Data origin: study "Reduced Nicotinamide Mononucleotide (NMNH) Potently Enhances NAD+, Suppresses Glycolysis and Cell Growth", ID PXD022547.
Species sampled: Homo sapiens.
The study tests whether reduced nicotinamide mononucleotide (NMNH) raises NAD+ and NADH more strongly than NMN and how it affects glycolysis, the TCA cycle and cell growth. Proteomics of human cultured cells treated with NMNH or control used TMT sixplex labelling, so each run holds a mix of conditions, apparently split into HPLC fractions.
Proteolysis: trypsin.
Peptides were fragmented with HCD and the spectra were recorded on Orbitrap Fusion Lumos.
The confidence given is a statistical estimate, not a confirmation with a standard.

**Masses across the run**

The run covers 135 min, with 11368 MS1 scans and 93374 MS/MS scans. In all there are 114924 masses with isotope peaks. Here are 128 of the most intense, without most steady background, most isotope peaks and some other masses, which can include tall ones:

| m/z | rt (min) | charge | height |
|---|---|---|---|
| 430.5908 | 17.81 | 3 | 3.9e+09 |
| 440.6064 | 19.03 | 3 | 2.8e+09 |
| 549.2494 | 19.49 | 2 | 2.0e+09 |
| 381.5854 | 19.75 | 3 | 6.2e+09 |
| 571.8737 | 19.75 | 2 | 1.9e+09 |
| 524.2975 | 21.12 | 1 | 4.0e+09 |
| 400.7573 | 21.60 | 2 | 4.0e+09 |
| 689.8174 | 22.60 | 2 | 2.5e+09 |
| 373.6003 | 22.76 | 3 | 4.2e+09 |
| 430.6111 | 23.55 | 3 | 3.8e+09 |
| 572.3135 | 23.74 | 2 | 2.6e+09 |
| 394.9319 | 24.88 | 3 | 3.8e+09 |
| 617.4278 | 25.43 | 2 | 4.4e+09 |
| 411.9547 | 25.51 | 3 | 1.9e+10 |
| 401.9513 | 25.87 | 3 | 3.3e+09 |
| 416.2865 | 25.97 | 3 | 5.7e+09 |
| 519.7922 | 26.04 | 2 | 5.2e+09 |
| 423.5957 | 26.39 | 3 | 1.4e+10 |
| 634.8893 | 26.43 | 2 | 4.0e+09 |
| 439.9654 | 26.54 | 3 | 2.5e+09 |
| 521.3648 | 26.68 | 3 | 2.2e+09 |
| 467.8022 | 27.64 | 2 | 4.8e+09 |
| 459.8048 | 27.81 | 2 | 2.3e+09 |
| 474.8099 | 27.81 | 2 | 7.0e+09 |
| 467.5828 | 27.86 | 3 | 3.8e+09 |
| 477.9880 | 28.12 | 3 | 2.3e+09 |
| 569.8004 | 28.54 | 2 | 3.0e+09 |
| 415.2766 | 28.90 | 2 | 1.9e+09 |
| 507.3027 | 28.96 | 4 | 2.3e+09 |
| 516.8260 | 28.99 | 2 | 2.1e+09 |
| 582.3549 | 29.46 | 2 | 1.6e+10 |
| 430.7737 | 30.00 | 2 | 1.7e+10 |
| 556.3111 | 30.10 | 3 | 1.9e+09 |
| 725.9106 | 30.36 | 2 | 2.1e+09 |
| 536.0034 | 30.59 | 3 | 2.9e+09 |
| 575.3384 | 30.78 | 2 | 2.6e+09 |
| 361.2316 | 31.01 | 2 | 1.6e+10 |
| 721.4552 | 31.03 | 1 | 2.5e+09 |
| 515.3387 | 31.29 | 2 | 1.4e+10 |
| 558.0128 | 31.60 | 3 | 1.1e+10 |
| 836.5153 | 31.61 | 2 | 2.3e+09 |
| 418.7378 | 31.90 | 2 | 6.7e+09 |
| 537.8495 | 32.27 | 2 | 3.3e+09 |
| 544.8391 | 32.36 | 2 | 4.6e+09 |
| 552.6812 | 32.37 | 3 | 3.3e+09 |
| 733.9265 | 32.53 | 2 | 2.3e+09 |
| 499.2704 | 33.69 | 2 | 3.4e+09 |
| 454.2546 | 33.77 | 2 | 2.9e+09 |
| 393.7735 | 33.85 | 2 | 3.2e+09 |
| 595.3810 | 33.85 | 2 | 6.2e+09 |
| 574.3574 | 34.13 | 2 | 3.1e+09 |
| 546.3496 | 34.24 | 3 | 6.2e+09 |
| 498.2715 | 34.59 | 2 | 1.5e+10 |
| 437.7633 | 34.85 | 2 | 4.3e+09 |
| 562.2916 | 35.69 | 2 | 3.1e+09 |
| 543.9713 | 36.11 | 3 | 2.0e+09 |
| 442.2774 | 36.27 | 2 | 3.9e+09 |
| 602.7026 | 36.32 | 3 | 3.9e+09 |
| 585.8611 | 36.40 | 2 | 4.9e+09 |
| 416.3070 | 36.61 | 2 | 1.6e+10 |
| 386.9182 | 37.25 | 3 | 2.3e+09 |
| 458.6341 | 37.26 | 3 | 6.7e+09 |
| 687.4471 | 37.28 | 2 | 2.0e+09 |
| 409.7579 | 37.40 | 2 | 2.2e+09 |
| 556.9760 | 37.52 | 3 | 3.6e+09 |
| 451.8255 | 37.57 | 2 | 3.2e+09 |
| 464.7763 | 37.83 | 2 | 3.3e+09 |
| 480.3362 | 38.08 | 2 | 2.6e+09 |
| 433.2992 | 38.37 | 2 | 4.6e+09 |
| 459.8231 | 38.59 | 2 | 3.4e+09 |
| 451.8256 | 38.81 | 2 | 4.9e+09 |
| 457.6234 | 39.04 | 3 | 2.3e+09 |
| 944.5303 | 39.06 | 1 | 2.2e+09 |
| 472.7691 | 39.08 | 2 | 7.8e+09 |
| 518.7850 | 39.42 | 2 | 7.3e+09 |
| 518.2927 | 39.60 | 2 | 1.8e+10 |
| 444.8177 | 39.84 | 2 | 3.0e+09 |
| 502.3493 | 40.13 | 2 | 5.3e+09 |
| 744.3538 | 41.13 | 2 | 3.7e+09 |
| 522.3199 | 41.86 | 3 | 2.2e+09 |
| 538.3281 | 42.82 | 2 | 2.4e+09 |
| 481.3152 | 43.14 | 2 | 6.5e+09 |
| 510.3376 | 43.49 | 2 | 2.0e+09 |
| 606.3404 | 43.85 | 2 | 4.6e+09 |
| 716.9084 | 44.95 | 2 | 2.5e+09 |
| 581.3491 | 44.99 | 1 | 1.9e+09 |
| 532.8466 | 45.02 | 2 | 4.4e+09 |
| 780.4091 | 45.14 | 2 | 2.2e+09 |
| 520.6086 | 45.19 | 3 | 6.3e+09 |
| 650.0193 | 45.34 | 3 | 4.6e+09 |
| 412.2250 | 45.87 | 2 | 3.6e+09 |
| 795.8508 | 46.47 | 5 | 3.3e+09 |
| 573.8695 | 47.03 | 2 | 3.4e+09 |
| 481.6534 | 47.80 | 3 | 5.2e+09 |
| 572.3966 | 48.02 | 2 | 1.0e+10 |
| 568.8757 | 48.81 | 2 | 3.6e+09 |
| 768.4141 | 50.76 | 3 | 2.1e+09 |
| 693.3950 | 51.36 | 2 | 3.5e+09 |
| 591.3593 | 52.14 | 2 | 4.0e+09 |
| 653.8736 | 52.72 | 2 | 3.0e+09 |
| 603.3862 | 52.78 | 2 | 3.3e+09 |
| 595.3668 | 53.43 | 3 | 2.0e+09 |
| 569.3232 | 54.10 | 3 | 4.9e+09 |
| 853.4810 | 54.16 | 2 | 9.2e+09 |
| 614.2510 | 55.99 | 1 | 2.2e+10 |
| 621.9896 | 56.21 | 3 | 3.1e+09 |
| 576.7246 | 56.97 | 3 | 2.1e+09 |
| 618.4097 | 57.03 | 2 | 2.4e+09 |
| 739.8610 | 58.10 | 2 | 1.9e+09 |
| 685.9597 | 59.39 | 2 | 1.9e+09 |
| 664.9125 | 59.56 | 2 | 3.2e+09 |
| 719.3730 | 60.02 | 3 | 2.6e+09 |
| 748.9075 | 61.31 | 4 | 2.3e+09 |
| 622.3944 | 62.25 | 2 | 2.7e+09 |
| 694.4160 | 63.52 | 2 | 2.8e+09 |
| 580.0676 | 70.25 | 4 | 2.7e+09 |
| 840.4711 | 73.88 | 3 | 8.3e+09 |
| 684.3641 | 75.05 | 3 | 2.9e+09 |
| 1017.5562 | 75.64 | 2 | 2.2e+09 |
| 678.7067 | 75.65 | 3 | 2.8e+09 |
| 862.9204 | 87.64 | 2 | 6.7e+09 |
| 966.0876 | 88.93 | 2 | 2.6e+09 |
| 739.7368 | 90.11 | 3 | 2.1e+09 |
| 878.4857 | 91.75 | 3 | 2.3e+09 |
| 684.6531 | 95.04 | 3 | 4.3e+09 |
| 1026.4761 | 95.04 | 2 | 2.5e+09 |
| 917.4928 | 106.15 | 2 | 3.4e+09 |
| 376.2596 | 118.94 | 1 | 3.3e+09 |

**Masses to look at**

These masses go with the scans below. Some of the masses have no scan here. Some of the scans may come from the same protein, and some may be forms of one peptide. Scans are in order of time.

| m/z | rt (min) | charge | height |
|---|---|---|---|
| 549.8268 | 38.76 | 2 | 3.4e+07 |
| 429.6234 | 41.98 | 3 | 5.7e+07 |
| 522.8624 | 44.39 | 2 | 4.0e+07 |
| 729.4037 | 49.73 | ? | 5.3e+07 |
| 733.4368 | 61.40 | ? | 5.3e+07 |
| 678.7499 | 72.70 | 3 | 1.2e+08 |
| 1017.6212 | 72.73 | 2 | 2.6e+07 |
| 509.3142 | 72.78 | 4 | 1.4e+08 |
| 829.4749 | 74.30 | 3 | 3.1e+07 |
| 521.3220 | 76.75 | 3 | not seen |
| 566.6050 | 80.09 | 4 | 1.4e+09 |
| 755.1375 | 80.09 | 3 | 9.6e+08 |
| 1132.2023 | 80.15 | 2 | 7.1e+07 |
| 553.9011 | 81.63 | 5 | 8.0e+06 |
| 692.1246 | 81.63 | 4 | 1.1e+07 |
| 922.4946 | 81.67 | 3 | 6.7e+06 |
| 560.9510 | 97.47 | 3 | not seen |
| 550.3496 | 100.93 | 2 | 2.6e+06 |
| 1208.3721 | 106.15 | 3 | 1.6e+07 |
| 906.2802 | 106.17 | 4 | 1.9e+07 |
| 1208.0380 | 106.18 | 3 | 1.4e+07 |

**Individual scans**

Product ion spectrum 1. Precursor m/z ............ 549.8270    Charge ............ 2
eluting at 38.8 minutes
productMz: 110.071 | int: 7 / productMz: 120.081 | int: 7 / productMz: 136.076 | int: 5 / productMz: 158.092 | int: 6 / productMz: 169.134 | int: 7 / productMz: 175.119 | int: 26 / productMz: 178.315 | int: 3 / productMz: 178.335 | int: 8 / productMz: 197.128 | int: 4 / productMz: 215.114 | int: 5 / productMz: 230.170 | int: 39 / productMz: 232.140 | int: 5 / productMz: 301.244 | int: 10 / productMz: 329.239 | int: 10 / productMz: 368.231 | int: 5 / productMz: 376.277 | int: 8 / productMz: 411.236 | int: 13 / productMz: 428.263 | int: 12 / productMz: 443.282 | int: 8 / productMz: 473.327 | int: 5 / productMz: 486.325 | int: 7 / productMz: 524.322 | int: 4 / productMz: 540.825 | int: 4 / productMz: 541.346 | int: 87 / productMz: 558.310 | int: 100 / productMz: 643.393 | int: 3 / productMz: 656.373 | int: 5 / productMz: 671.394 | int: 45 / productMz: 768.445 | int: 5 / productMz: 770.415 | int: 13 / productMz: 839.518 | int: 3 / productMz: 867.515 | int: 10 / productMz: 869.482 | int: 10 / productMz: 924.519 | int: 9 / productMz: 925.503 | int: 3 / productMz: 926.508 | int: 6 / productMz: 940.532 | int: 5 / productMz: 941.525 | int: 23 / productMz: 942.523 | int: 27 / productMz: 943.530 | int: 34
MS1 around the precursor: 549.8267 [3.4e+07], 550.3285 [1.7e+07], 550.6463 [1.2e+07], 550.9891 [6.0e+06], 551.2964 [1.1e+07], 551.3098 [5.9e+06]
Ranking:
#1 [TMT6plex]-TYFLLGR, probability 45%
#2 [TMT6plex]-LGPEAAVGR, probability 15%
#3 [TMT6plex]-TPQLTPGR, probability 10%
Ions assigned under the best match:
- 120.08: imm(F)
- 136.08: imm(Y)
- 158.09: y1-NH3+
- 175.12: y1+
- 215.11: y2-NH3+
- 230.17: whole tag
- 232.14: y2+
- 540.83: prec-H2O++
- 768.45: y6+
- 839.52: a5+
- 867.52: b5+

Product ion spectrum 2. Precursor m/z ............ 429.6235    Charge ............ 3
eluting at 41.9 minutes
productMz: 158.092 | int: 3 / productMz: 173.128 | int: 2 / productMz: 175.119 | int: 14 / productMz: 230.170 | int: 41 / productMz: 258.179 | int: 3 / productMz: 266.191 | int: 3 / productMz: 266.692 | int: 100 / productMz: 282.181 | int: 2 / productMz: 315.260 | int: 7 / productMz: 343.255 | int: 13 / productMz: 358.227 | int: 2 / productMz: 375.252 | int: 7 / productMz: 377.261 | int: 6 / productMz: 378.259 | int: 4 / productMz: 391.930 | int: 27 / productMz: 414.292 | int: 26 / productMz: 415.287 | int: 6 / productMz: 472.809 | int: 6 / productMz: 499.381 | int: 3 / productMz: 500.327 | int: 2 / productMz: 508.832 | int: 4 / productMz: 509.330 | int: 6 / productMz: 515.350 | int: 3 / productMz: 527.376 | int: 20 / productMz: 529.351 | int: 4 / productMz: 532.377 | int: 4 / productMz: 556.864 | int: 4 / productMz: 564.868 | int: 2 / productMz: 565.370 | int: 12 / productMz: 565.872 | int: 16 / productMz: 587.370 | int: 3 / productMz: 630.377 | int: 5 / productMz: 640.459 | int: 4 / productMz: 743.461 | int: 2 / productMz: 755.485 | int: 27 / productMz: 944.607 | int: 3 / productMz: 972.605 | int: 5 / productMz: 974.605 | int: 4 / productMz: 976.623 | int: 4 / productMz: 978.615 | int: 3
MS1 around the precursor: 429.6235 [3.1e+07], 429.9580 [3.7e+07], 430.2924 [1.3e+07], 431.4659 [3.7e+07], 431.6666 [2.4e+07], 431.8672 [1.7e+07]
Ranking:
#1 [TMT6plex]-LALIN[Deamidated]RK[TMT6plex], probability 95%
Source protein: Coatomer subunit alpha (COPA, P53621)
Ions assigned:
- 230.17: whole tag
- 258.18: y2-NH3++
- 266.69: y2++
- 315.26: a1+
- 343.26: b1+
- 414.29: b2+
- 472.81: y6++
- 499.38: a3+
- 515.35: y2-NH3+
- 527.38: b3+
- 532.38: y2+
- 630.38: y3-NH3+
- 640.46: b4+
- 743.46: y4-NH3+
- 755.49: b5+
- 944.61: y6+

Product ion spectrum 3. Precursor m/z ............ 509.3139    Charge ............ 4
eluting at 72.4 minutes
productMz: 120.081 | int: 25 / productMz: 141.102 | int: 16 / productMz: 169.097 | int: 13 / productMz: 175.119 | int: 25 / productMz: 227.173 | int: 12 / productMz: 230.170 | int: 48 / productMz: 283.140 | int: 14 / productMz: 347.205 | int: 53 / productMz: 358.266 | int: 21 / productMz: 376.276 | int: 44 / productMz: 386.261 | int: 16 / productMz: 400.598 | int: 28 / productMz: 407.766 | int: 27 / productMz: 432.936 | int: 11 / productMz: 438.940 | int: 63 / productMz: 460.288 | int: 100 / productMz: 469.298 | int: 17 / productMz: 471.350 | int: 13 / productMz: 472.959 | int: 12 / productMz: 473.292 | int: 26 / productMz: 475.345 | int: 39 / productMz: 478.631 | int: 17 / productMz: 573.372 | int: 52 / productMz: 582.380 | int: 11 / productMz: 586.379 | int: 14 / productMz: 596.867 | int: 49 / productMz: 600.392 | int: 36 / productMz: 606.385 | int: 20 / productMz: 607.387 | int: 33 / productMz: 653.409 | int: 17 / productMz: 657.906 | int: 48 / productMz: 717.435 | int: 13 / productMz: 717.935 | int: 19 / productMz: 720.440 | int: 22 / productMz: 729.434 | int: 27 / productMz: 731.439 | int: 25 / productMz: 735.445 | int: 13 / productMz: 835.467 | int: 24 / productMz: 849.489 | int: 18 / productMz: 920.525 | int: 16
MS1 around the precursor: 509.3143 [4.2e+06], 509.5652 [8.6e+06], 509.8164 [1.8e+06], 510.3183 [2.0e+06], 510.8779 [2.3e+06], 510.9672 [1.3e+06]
Ranking:
#1 K[TMT6plex]IEEIK[TMT6plex]DFLLTAR, probability 99%
Source protein: Large ribosomal subunit protein eL38 (RPL38, P63173)
Ions assigned:
- 120.08: imm(F)
- 175.12: y1+
- 227.17: b2-H2O++
- 230.17: whole tag
- 347.21: y3+
- 400.60: b6+++
- 438.94: b7+++
- 460.29: y4+
- 471.35: b2+
- 473.29: internal K[TMT6plex]D
- 573.37: y5+
- 582.38: b3-H2O+
- 586.38: internal IK[TMT6plex]D
- 596.87: y8++
- 600.39: b3+
- 653.41: y9++
- 657.91: b7++
- 717.94: y10++
- 720.44: y6+
- 729.43: b4+
- 731.44: b8++
- 835.47: y7+

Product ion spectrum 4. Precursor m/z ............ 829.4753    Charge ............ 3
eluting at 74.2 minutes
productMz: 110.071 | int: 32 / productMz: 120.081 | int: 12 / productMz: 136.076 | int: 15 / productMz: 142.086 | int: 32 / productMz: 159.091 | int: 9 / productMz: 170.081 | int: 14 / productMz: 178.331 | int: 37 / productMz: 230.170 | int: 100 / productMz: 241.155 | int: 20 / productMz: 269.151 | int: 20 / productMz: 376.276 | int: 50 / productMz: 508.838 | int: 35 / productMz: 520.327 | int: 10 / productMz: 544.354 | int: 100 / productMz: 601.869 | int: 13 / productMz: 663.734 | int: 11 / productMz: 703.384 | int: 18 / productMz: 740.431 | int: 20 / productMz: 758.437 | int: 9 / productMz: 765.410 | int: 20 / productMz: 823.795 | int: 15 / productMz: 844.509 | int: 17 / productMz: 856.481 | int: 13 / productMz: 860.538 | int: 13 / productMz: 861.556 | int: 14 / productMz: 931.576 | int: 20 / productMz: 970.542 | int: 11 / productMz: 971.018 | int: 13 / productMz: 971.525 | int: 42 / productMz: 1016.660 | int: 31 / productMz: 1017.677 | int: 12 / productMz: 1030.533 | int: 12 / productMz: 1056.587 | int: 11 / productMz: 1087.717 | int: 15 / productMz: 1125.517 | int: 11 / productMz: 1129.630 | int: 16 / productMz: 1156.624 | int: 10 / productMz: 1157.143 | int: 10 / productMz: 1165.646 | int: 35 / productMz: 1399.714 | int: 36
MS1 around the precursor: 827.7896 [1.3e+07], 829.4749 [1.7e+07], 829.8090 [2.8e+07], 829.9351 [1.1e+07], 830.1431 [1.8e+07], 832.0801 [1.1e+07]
Ranking:
#1 [TMT6plex]-PVTEK[Lactyl]DLAEDAPWK[TMT6plex]K[TMT6plex], probability 40%
Source protein: Filamin-B (FLNB, O75369), if the peptide is right
Ions assigned:
- 159.09: imm(W)
- 230.17: whole tag
- 376.28: y1+
- 508.84: y4++
- 544.35: y5++
- 601.87: y6++
- 823.80: prec-NH3+++
- 971.53: b6+
- 1016.66: y4+
- 1399.71: b10+

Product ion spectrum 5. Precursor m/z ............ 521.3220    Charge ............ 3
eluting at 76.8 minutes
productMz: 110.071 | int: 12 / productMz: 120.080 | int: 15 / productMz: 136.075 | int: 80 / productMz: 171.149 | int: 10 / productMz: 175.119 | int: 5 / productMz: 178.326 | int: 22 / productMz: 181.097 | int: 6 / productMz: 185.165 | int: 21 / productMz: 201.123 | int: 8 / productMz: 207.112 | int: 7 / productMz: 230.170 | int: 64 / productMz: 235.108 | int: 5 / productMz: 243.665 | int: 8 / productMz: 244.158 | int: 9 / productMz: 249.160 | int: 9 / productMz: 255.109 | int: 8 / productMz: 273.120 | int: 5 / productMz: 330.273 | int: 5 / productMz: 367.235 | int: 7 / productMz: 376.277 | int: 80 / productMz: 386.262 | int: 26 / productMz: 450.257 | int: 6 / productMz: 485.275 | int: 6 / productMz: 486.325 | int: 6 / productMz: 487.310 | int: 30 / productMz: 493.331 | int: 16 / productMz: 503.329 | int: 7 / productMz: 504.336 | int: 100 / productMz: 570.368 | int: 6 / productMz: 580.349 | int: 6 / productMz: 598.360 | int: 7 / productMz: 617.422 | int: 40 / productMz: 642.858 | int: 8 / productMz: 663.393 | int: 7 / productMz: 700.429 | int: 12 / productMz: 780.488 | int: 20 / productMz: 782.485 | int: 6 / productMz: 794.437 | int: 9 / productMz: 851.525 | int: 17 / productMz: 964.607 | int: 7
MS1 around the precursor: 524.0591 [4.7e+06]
Ranking:
#1 LVGQSIIAYLQK[TMT6plex], probability 99%
Source protein: Coatomer subunit alpha (COPA, P53621)
Ions assigned:
- 136.08: imm(Y)
- 185.17: a2+
- 201.12: internal SI
- 207.11: internal AY-CO
- 230.17: whole tag
- 235.11: internal AY
- 244.16: y2-NH3++
- 255.11: internal GQS-H2O
- 273.12: internal GQS
- 376.28: y1+
- 485.28: b5+
- 486.33: y2-H2O+
- 487.31: y2-NH3+
- 504.34: y2+
- 570.37: a6+
- 580.35: b6-H2O+
- 598.36: b6+
- 617.42: y3+
- 780.49: y4+
- 782.49: b8+
- 851.53: y5+
- 964.61: y6+

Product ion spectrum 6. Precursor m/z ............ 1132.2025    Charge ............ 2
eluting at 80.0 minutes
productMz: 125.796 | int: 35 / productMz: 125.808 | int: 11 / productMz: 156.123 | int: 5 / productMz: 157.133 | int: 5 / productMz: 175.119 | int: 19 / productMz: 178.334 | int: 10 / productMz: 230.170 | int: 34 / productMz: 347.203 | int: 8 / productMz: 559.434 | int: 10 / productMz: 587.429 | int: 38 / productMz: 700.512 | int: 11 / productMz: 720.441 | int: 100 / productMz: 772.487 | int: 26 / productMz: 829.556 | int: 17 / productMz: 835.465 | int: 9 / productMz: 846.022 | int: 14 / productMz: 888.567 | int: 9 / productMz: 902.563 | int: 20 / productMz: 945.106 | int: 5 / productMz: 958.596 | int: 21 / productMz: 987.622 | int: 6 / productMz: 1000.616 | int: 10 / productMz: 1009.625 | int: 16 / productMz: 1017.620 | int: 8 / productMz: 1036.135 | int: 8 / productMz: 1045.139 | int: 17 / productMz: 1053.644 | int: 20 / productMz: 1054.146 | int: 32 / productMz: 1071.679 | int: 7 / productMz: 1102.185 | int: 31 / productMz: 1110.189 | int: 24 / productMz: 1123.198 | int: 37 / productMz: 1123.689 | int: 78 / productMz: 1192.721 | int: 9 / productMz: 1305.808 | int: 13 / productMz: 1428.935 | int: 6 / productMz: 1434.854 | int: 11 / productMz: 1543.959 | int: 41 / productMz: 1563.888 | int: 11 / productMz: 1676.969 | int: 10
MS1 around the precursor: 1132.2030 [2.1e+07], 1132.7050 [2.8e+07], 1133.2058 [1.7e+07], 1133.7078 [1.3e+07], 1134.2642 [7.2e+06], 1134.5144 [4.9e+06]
Compared with scan 3, the neutral mass is about 229.16 Da heavier. The peaks in common include scan 3's y1+, y3+, y6+ and y7+. Shifted by that mass, divided by the ion's charge: scan 3's b2+ to 700.51, b3+ to 829.56, b4+ to 958.60, b7++ to 772.49, b8++ to 846.02.
Ranking:
#1 [TMT6plex]-K[TMT6plex]IEEIK[TMT6plex]DFLLTAR, probability 99%
Source protein: Large ribosomal subunit protein eL38 (RPL38, P63173)
Ions assigned:
- 175.12: y1+
- 230.17: whole tag
- 347.20: y3+
- 559.43: a1+
- 587.43: b1+
- 700.51: b2+
- 720.44: y6+
- 772.49: b7++
- 829.56: b3+
- 835.47: y7+
- 846.02: b8++
- 902.56: b9++
- 958.60: b4+
- 1000.62: b11-H2O++
- 1009.63: b11++
- 1036.14: b12-H2O++
- 1045.14: b12++
- 1071.68: b5+
- 1123.20: prec-H2O++
- 1123.69: prec-NH3++
- 1192.72: y8+
- 1305.81: y9+
- 1428.94: b6+
- 1434.85: y10+
- 1543.96: b7+
- 1563.89: y11+
- 1676.97: y12+

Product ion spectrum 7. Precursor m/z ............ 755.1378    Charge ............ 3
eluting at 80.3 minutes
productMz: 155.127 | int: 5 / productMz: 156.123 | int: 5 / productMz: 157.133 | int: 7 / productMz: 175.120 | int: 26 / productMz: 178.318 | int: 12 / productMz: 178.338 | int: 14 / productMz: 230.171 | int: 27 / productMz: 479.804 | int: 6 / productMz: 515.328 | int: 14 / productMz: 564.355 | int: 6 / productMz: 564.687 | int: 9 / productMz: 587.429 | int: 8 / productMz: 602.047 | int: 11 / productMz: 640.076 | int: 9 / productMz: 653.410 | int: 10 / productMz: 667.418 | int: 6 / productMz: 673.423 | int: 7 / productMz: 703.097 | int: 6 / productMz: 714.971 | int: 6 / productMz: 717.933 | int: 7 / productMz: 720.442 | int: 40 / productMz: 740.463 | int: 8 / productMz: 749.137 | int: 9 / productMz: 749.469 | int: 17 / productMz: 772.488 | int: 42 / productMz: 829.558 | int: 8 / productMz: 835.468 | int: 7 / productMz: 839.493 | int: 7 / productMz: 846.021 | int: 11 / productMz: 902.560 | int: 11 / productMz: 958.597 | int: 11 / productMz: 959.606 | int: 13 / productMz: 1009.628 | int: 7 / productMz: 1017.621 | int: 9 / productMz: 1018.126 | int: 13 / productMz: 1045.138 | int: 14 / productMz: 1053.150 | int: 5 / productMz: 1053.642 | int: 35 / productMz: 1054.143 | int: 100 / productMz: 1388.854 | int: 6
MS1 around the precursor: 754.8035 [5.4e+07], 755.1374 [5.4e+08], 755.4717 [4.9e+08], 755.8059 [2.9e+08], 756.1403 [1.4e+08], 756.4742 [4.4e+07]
Same neutral mass as scan 6, at another charge and at about the same time. Recurring here: that scan's b7++, b8++, b9++, b11++, b12++, y1+, y6+ and y7+.
Ranking:
#1 [TMT6plex]-K[TMT6plex]IEEIK[TMT6plex]DFLLTAR, probability 99%
Source protein: Large ribosomal subunit protein eL38 (RPL38, P63173)
Ions assigned:
- 175.12: y1+
- 230.17: whole tag
- 479.80: b4++
- 587.43: b1+
- 653.41: y9++
- 714.97: b6++
- 717.93: y10++
- 720.44: y6+
- 749.14: prec-H2O+++
- 749.47: prec-NH3+++
- 772.49: b7++
- 829.56: b3+
- 835.47: y7+
- 846.02: b8++
- 902.56: b9++
- 958.60: b4+
- 959.61: b4+ 13C
- 1009.63: b11++
- 1045.14: b12++

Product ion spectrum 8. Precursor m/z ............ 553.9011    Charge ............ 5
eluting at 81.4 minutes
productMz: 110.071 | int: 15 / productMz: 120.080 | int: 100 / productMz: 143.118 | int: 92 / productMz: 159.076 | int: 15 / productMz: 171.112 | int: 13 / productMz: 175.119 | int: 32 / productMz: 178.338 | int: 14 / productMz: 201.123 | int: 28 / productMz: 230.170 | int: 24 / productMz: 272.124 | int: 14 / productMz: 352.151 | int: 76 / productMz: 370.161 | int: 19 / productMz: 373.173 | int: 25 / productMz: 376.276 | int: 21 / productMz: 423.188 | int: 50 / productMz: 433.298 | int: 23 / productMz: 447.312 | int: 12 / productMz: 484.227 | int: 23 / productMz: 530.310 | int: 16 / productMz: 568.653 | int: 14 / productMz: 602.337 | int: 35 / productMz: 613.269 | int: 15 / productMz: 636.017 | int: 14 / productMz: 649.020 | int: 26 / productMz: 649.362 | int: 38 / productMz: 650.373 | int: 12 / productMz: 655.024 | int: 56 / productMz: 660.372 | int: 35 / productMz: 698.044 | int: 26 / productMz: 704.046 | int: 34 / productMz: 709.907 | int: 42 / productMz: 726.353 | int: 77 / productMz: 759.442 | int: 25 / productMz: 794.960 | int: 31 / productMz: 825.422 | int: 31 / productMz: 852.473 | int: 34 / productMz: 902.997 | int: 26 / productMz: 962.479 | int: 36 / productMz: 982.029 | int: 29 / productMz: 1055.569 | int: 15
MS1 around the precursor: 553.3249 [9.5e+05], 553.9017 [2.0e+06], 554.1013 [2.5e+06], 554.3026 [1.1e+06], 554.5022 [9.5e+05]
Ranking:
#1 GITGVDLFGTTDAVVK[TMT6plex]HVLEGHDR, probability 99%
Source protein: Coatomer subunit alpha (COPA, P53621)
Ions assigned:
- 110.07: imm(H)
- 120.08: imm(F)
- 143.12: a2+
- 159.08: internal TG
- 171.11: b2+
- 175.12: y1+
- 230.17: whole tag
- 272.12: internal GVD
- 373.17: internal TGVD
- 484.23: y4+
- 530.31: y12+++
- 568.65: y13+++
- 602.34: y14+++
- 613.27: y5+
- 636.02: y15+++
- 655.02: y16+++
- 660.37: y9++
- 704.05: y17+++
- 709.91: y10++
- 726.35: y6+
- 759.44: y11++
- 794.96: y12++
- 825.42: y7+
- 852.47: y13++
- 903.00: y14++
- 962.48: y8+
- 982.03: y16++
- 1055.57: y17++

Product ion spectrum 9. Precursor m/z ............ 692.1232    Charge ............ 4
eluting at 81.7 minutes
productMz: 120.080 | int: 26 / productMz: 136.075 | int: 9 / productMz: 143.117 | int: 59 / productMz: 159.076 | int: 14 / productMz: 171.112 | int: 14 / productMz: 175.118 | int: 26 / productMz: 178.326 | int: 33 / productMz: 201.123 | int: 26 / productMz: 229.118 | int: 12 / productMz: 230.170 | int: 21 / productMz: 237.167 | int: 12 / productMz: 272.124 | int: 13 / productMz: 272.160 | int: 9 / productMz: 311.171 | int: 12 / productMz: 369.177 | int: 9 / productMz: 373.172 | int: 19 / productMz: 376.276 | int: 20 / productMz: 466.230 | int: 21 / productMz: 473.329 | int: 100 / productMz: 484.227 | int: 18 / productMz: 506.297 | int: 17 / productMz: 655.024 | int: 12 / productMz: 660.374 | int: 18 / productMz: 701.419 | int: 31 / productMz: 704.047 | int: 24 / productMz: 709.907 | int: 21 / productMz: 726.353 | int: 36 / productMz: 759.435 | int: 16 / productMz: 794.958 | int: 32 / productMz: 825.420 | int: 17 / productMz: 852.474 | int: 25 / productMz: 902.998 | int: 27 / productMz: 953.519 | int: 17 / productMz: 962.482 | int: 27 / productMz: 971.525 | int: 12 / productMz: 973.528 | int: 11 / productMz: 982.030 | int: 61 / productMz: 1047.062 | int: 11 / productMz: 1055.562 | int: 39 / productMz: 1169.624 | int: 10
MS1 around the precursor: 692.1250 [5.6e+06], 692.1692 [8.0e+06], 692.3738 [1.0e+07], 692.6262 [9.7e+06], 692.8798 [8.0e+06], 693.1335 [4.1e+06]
The same neutral mass as scan 8, in a different charge state and at about the same time. Recurring here: scan 8's y11++, y12++, y13++, y14++, y16++, y16+++, y17++ and y17+++.
Ranking:
#1 GITGVDLFGTTDAVVK[TMT6plex]HVLEGHDR, probability 99%
Source protein: Coatomer subunit alpha (COPA, P53621)
Ions assigned:
- 120.08: imm(F)
- 143.12: a2+
- 159.08: internal TG
- 171.11: b2+
- 175.12: y1+
- 201.12: internal DL-CO
- 229.12: internal DL
- 230.17: whole tag
- 272.12: internal GVD
- 272.16: b3+
- 311.17: b4-H2O+
- 373.17: internal TGVD
- 484.23: y4+
- 655.02: y16+++
- 660.37: y9++
- 704.05: y17+++
- 709.91: y10++
- 726.35: y6+
- 759.44: y11++
- 794.96: y12++
- 825.42: y7+
- 852.47: y13++
- 903.00: y14++
- 953.52: y15++
- 962.48: y8+
- 973.53: y16-NH3++
- 982.03: y16++
- 1047.06: y17-NH3++
- 1055.56: y17++
- 1169.62: y19++

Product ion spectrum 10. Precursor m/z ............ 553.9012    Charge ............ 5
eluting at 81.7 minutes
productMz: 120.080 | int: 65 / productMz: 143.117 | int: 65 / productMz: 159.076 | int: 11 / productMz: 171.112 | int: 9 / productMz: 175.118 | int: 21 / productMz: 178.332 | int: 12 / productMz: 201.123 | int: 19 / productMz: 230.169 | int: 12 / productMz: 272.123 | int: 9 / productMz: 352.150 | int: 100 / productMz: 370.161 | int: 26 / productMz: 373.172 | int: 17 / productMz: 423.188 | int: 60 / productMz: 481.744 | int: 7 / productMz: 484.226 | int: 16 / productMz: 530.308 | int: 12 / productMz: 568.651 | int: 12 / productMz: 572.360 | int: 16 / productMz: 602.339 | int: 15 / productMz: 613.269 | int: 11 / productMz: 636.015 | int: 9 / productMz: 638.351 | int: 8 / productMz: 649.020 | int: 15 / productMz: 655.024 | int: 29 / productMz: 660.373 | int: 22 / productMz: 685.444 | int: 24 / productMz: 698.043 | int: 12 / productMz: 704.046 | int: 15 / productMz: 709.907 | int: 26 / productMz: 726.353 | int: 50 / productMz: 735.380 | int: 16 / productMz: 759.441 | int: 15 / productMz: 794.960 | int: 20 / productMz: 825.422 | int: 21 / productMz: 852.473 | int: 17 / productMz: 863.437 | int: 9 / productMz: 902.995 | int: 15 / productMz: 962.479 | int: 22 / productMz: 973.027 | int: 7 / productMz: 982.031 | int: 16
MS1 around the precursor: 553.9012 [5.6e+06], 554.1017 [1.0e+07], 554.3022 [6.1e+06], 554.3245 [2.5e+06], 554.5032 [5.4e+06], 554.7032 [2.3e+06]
The same precursor as scan 8 and at about the same time. Recurring here: that scan's y13++, y13+++, y14++, y14+++, y15+++, y16++, y16+++ and y17+++.
Ranking:
#1 GITGVDLFGTTDAVVK[TMT6plex]HVLEGHDR, probability 99%
Source protein: Coatomer subunit alpha (COPA, P53621)
Ions assigned:
- 120.08: imm(F)
- 143.12: a2+
- 159.08: internal TG
- 171.11: b2+
- 175.12: y1+
- 230.17: whole tag
- 272.12: internal GVD
- 373.17: internal TGVD
- 481.74: y8++
- 484.23: y4+
- 530.31: y12+++
- 568.65: y13+++
- 602.34: y14+++
- 613.27: y5+
- 636.02: y15+++
- 638.35: b7-H2O+
- 655.02: y16+++
- 660.37: y9++
- 704.05: y17+++
- 709.91: y10++
- 726.35: y6+
- 759.44: y11++
- 794.96: y12++
- 825.42: y7+
- 852.47: y13++
- 903.00: y14++
- 962.48: y8+
- 973.03: y16-H2O++
- 982.03: y16++

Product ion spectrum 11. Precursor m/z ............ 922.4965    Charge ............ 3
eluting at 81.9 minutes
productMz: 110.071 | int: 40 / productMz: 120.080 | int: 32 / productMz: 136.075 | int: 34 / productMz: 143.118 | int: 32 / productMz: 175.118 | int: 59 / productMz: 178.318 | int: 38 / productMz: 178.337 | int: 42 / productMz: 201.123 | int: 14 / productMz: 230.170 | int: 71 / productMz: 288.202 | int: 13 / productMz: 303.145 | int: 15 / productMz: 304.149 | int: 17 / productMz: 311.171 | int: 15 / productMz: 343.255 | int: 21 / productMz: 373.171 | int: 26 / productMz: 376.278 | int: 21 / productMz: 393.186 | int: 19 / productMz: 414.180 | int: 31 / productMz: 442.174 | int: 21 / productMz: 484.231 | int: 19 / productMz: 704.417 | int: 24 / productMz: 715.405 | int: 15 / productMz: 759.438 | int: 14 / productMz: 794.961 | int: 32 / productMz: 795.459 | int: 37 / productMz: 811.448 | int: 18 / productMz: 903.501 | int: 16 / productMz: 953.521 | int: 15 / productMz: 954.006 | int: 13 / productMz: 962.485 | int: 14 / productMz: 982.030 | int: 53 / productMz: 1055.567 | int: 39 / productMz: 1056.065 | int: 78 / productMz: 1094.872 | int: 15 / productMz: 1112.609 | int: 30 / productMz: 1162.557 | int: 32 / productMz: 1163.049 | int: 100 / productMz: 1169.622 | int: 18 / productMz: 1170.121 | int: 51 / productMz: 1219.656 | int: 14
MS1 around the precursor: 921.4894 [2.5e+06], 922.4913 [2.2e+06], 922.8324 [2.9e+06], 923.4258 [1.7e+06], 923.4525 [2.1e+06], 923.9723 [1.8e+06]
The same neutral mass as scan 8, at another charge and at about the same time. The peaks in common include that scan's y1+, y4+, y8+, y11++, y12++, y16++ and y17++.
Ranking:
#1 GITGVDLFGTTDAVVK[TMT6plex]HVLEGHDR, probability 90%
Source protein: Coatomer subunit alpha (COPA, P53621)
Ions assigned:
- 110.07: imm(H)
- 120.08: imm(F)
- 143.12: a2+
- 175.12: y1+
- 230.17: whole tag
- 311.17: b4-H2O+
- 373.17: internal TGVD
- 484.23: y4+
- 759.44: y11++
- 794.96: y12++
- 795.46: y12++ 13C
- 953.52: y15++
- 962.49: y8+
- 982.03: y16++
- 1055.57: y17++
- 1056.07: y17++ 13C
- 1169.62: y19++

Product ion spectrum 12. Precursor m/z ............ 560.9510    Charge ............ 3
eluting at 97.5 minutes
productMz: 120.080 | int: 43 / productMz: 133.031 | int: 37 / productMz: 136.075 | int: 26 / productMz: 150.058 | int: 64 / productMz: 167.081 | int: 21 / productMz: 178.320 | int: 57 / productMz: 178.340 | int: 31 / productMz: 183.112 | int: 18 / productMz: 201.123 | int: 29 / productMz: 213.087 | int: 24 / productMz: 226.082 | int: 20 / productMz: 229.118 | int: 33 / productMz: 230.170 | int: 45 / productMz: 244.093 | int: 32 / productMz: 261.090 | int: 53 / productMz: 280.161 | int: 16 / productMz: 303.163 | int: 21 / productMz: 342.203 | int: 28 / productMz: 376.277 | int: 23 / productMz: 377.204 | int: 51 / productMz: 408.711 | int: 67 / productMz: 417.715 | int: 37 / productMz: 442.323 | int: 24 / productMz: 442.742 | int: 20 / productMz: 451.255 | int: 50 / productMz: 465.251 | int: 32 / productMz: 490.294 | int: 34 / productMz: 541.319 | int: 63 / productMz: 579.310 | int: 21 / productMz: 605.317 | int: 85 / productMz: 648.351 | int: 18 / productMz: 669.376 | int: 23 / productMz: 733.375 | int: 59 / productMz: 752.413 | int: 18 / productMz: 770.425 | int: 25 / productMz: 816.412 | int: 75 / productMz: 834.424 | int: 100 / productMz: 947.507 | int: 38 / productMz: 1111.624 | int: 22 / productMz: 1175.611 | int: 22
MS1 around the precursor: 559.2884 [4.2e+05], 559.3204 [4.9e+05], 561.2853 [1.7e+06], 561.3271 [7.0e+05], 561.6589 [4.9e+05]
Ranking:
#1 [TMT6plex]-M[Oxidation]LDQTLLDLNEM, probability 99%
Source protein: Isoform 2 of Tropomyosin alpha-3 chain (TPM3, P06753-2)
Ions assigned:
- 150.06: y1+
- 230.17: whole tag
- 261.09: y2-H2O+
- 342.20: internal LLD
- 377.20: b1+
- 490.29: b2+
- 541.32: b3-CH4SO+
- 605.32: b3+
- 669.38: b4-CH4SO+
- 733.38: b4+
- 770.43: b5-CH4SO+
- 816.41: b5-H2O+
- 834.42: b5+
- 947.51: b6+
- 1111.62: b8-CH4SO+
- 1175.61: b8+

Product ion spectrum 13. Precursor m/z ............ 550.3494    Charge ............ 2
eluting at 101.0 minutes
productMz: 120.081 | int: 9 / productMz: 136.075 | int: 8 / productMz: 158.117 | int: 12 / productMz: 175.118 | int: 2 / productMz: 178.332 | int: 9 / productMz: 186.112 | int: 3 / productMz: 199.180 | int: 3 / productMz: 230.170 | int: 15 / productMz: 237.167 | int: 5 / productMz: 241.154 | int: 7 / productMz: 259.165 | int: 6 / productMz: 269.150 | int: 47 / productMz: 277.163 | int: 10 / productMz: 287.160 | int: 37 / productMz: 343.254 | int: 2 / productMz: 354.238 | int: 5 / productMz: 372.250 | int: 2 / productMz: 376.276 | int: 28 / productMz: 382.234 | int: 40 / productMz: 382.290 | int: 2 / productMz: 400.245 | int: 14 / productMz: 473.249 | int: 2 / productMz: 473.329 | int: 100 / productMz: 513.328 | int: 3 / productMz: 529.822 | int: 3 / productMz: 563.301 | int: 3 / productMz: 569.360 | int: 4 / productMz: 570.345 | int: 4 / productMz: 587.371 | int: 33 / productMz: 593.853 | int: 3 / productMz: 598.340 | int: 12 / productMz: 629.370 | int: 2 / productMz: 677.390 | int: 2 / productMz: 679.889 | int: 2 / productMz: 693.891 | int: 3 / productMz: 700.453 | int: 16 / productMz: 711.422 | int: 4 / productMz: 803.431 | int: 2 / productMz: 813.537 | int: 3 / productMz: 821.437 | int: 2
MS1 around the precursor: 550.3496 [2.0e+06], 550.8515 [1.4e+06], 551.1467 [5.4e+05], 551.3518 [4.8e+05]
Ranking: none found

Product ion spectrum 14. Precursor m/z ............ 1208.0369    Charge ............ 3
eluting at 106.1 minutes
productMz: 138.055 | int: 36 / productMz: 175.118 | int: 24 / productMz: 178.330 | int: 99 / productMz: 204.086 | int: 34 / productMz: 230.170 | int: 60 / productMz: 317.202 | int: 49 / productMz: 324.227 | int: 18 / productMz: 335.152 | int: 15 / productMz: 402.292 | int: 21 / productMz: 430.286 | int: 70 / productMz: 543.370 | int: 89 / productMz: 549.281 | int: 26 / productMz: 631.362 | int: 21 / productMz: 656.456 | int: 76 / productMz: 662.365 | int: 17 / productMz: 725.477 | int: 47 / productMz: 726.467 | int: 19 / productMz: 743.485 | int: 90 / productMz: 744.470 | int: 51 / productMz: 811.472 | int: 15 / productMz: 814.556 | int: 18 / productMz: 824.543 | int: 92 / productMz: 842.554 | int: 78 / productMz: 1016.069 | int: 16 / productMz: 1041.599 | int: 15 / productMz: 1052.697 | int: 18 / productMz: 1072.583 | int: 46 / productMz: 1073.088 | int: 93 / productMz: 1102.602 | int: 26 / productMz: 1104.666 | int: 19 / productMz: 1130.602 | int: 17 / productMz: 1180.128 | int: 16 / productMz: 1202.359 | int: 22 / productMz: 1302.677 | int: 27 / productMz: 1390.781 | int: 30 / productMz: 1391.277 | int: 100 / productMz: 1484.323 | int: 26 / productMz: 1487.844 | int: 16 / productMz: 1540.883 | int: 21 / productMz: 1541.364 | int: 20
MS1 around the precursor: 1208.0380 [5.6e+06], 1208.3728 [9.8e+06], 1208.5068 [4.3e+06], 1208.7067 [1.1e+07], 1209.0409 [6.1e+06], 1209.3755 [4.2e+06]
Ranking:
#1 [TMT6plex]-SILLSVPLLVVDNK[TMT6plex]QEIAEAQQLITIC[Carbamidomethyl]R, probability 99%
Source protein: Coatomer subunit alpha (COPA, P53621)
Ions assigned:
- 175.12: y1+
- 230.17: whole tag
- 317.20: b1+
- 324.23: internal PLL
- 335.15: y2+
- 402.29: a2+
- 430.29: b2+
- 543.37: b3+
- 549.28: y4+
- 656.46: b4+
- 662.37: y5+
- 725.48: b5-H2O+
- 743.49: b5+
- 814.56: a6+
- 824.54: b6-H2O+
- 842.55: b6+
- 1052.70: b8+
- 1072.58: y16++
- 1073.09: y16++ 13C
- 1102.60: y9+
- 1202.36: prec-NH3+++
- 1302.68: y11+
- 1390.78: y22++

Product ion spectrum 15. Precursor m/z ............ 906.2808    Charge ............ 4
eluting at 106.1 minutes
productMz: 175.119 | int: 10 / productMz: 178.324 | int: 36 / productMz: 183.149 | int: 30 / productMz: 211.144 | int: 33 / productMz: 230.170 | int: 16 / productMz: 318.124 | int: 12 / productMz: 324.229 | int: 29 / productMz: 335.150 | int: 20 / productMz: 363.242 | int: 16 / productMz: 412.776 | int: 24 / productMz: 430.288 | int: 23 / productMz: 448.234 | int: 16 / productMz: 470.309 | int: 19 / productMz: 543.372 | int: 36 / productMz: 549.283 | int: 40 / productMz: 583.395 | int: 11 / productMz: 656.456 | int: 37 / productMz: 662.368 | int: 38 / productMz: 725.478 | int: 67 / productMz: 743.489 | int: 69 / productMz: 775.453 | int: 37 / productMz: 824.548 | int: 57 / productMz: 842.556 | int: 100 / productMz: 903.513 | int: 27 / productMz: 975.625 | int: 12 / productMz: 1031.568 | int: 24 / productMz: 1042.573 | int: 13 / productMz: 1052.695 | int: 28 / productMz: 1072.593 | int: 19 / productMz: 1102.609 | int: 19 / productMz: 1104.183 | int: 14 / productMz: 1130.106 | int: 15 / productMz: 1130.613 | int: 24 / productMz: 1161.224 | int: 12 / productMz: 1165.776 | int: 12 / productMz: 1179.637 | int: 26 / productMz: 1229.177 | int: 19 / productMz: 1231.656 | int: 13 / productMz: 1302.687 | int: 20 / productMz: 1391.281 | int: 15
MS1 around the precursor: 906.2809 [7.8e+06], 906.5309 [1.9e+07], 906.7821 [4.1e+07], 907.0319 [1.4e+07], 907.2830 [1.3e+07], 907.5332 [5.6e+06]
Same neutral mass as scan 14, at another charge and at about the same time. The peaks in common include scan 14's b8+, y1+, y2+, y4+, y5+, y9+, y11+ and y16++.
Ranking:
#1 [TMT6plex]-SILLSVPLLVVDNK[TMT6plex]QEIAEAQQLITIC[Carbamidomethyl]R, probability 99%
Source protein: Coatomer subunit alpha (COPA, P53621)
Ions assigned:
- 175.12: y1+
- 183.15: internal PL-CO
- 211.14: internal PL
- 230.17: whole tag
- 318.12: y2-NH3+
- 324.23: internal PLL
- 335.15: y2+
- 430.29: b2+
- 448.23: y3+
- 543.37: b3+
- 549.28: y4+
- 656.46: b4+
- 662.37: y5+
- 725.48: b5-H2O+
- 743.49: b5+
- 775.45: y6+
- 824.55: b6-H2O+
- 842.56: b6+
- 903.51: y7+
- 975.63: b14++
- 1031.57: y8+
- 1052.70: b8+
- 1072.59: y16++
- 1102.61: y9+
- 1104.18: b16++
- 1130.11: y17++
- 1130.61: y17++ 13C
- 1165.78: b9+
- 1179.64: y18++
- 1229.18: y19++
- 1231.66: y10+
- 1302.69: y11+

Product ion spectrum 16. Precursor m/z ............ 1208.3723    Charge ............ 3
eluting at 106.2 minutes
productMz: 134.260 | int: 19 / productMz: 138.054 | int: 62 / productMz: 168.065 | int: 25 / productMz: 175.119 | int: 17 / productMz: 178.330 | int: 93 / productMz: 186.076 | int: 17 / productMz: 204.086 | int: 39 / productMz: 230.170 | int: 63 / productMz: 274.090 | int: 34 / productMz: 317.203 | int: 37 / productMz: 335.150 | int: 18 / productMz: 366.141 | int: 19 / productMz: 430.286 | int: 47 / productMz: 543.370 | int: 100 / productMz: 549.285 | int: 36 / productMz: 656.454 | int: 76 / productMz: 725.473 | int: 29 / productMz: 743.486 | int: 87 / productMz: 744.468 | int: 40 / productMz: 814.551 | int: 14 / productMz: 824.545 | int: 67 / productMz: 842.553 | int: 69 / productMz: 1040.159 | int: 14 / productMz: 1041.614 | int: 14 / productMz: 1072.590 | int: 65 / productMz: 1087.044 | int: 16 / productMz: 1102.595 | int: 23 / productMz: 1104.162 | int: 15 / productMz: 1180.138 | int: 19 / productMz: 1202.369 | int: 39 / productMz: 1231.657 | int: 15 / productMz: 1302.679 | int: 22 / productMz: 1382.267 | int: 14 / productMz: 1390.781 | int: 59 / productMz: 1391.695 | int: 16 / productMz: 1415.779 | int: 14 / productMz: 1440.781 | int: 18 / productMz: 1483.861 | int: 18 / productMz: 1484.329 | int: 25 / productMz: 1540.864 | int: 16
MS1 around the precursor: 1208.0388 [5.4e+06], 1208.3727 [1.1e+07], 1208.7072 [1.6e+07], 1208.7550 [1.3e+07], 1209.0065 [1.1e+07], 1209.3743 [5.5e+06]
Ranking:
#1 [TMT6plex]-SILLSVPLLVVDNK[TMT6plex]QEIAEAQQLITIC[Carbamidomethyl]R via the M+1 peak, probability 99%
Source protein: Coatomer subunit alpha (COPA, P53621)
Ions assigned:
- 175.12: y1+
- 230.17: whole tag
- 317.20: b1+
- 335.15: y2+
- 430.29: b2+
- 543.37: b3+
- 549.29: y4+
- 656.45: b4+
- 725.47: b5-H2O+
- 743.49: b5+
- 824.55: b6-H2O+
- 842.55: b6+
- 1072.59: y16++
- 1102.60: y9+
- 1202.37: prec-NH3+++
- 1231.66: y10+
- 1302.68: y11+
- 1382.27: y22-NH3++
- 1390.78: y22++
- 1415.78: y12+

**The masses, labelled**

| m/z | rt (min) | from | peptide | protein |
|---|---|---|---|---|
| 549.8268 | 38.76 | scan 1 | [TMT6plex]-TYFLLGR (only a guess) | - |
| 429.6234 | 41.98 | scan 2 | [TMT6plex]-LALIN[Deamidated]RK[TMT6plex] | COPA |
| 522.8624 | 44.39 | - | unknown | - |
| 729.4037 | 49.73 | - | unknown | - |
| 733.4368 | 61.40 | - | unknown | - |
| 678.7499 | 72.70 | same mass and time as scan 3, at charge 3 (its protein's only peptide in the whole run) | K[TMT6plex]IEEIK[TMT6plex]DFLLTAR | RPL38 (rests on one peptide) |
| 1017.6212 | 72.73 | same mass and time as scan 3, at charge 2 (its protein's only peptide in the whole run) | K[TMT6plex]IEEIK[TMT6plex]DFLLTAR | RPL38 (rests on one peptide) |
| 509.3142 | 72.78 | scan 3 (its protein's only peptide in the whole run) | K[TMT6plex]IEEIK[TMT6plex]DFLLTAR | RPL38 (rests on one peptide) |
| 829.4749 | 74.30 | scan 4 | [TMT6plex]-PVTEK[Lactyl]DLAEDAPWK[TMT6plex]K[TMT6plex] (only a guess) | FLNB, if the peptide is right |
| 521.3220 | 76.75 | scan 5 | LVGQSIIAYLQK[TMT6plex] | COPA |
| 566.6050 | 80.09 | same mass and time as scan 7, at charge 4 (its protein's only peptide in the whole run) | [TMT6plex]-K[TMT6plex]IEEIK[TMT6plex]DFLLTAR | RPL38 (rests on one peptide) |
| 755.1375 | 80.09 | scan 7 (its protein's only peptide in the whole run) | [TMT6plex]-K[TMT6plex]IEEIK[TMT6plex]DFLLTAR | RPL38 (rests on one peptide) |
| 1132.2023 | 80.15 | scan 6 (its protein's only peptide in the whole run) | [TMT6plex]-K[TMT6plex]IEEIK[TMT6plex]DFLLTAR | RPL38 (rests on one peptide) |
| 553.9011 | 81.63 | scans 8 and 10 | GITGVDLFGTTDAVVK[TMT6plex]HVLEGHDR | COPA |
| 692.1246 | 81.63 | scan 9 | GITGVDLFGTTDAVVK[TMT6plex]HVLEGHDR | COPA |
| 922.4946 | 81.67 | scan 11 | GITGVDLFGTTDAVVK[TMT6plex]HVLEGHDR | COPA |
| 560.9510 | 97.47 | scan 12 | [TMT6plex]-M[Oxidation]LDQTLLDLNEM | TPM3 |
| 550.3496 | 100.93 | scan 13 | unknown | - |
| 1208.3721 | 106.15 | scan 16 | [TMT6plex]-SILLSVPLLVVDNK[TMT6plex]QEIAEAQQLITIC[Carbamidomethyl]R via the M+1 peak | COPA |
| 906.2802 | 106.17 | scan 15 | [TMT6plex]-SILLSVPLLVVDNK[TMT6plex]QEIAEAQQLITIC[Carbamidomethyl]R | COPA |
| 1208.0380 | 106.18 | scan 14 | [TMT6plex]-SILLSVPLLVVDNK[TMT6plex]QEIAEAQQLITIC[Carbamidomethyl]R | COPA |

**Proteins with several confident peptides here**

- Scans 2, 5, 8, 9, 10, 11, 14, 15 and 16: 4 peptides of Coatomer subunit alpha (COPA, P53621). These scans cover residues 183-206, 601-607, 620-631 and 1031-1058 of its 1224 residues.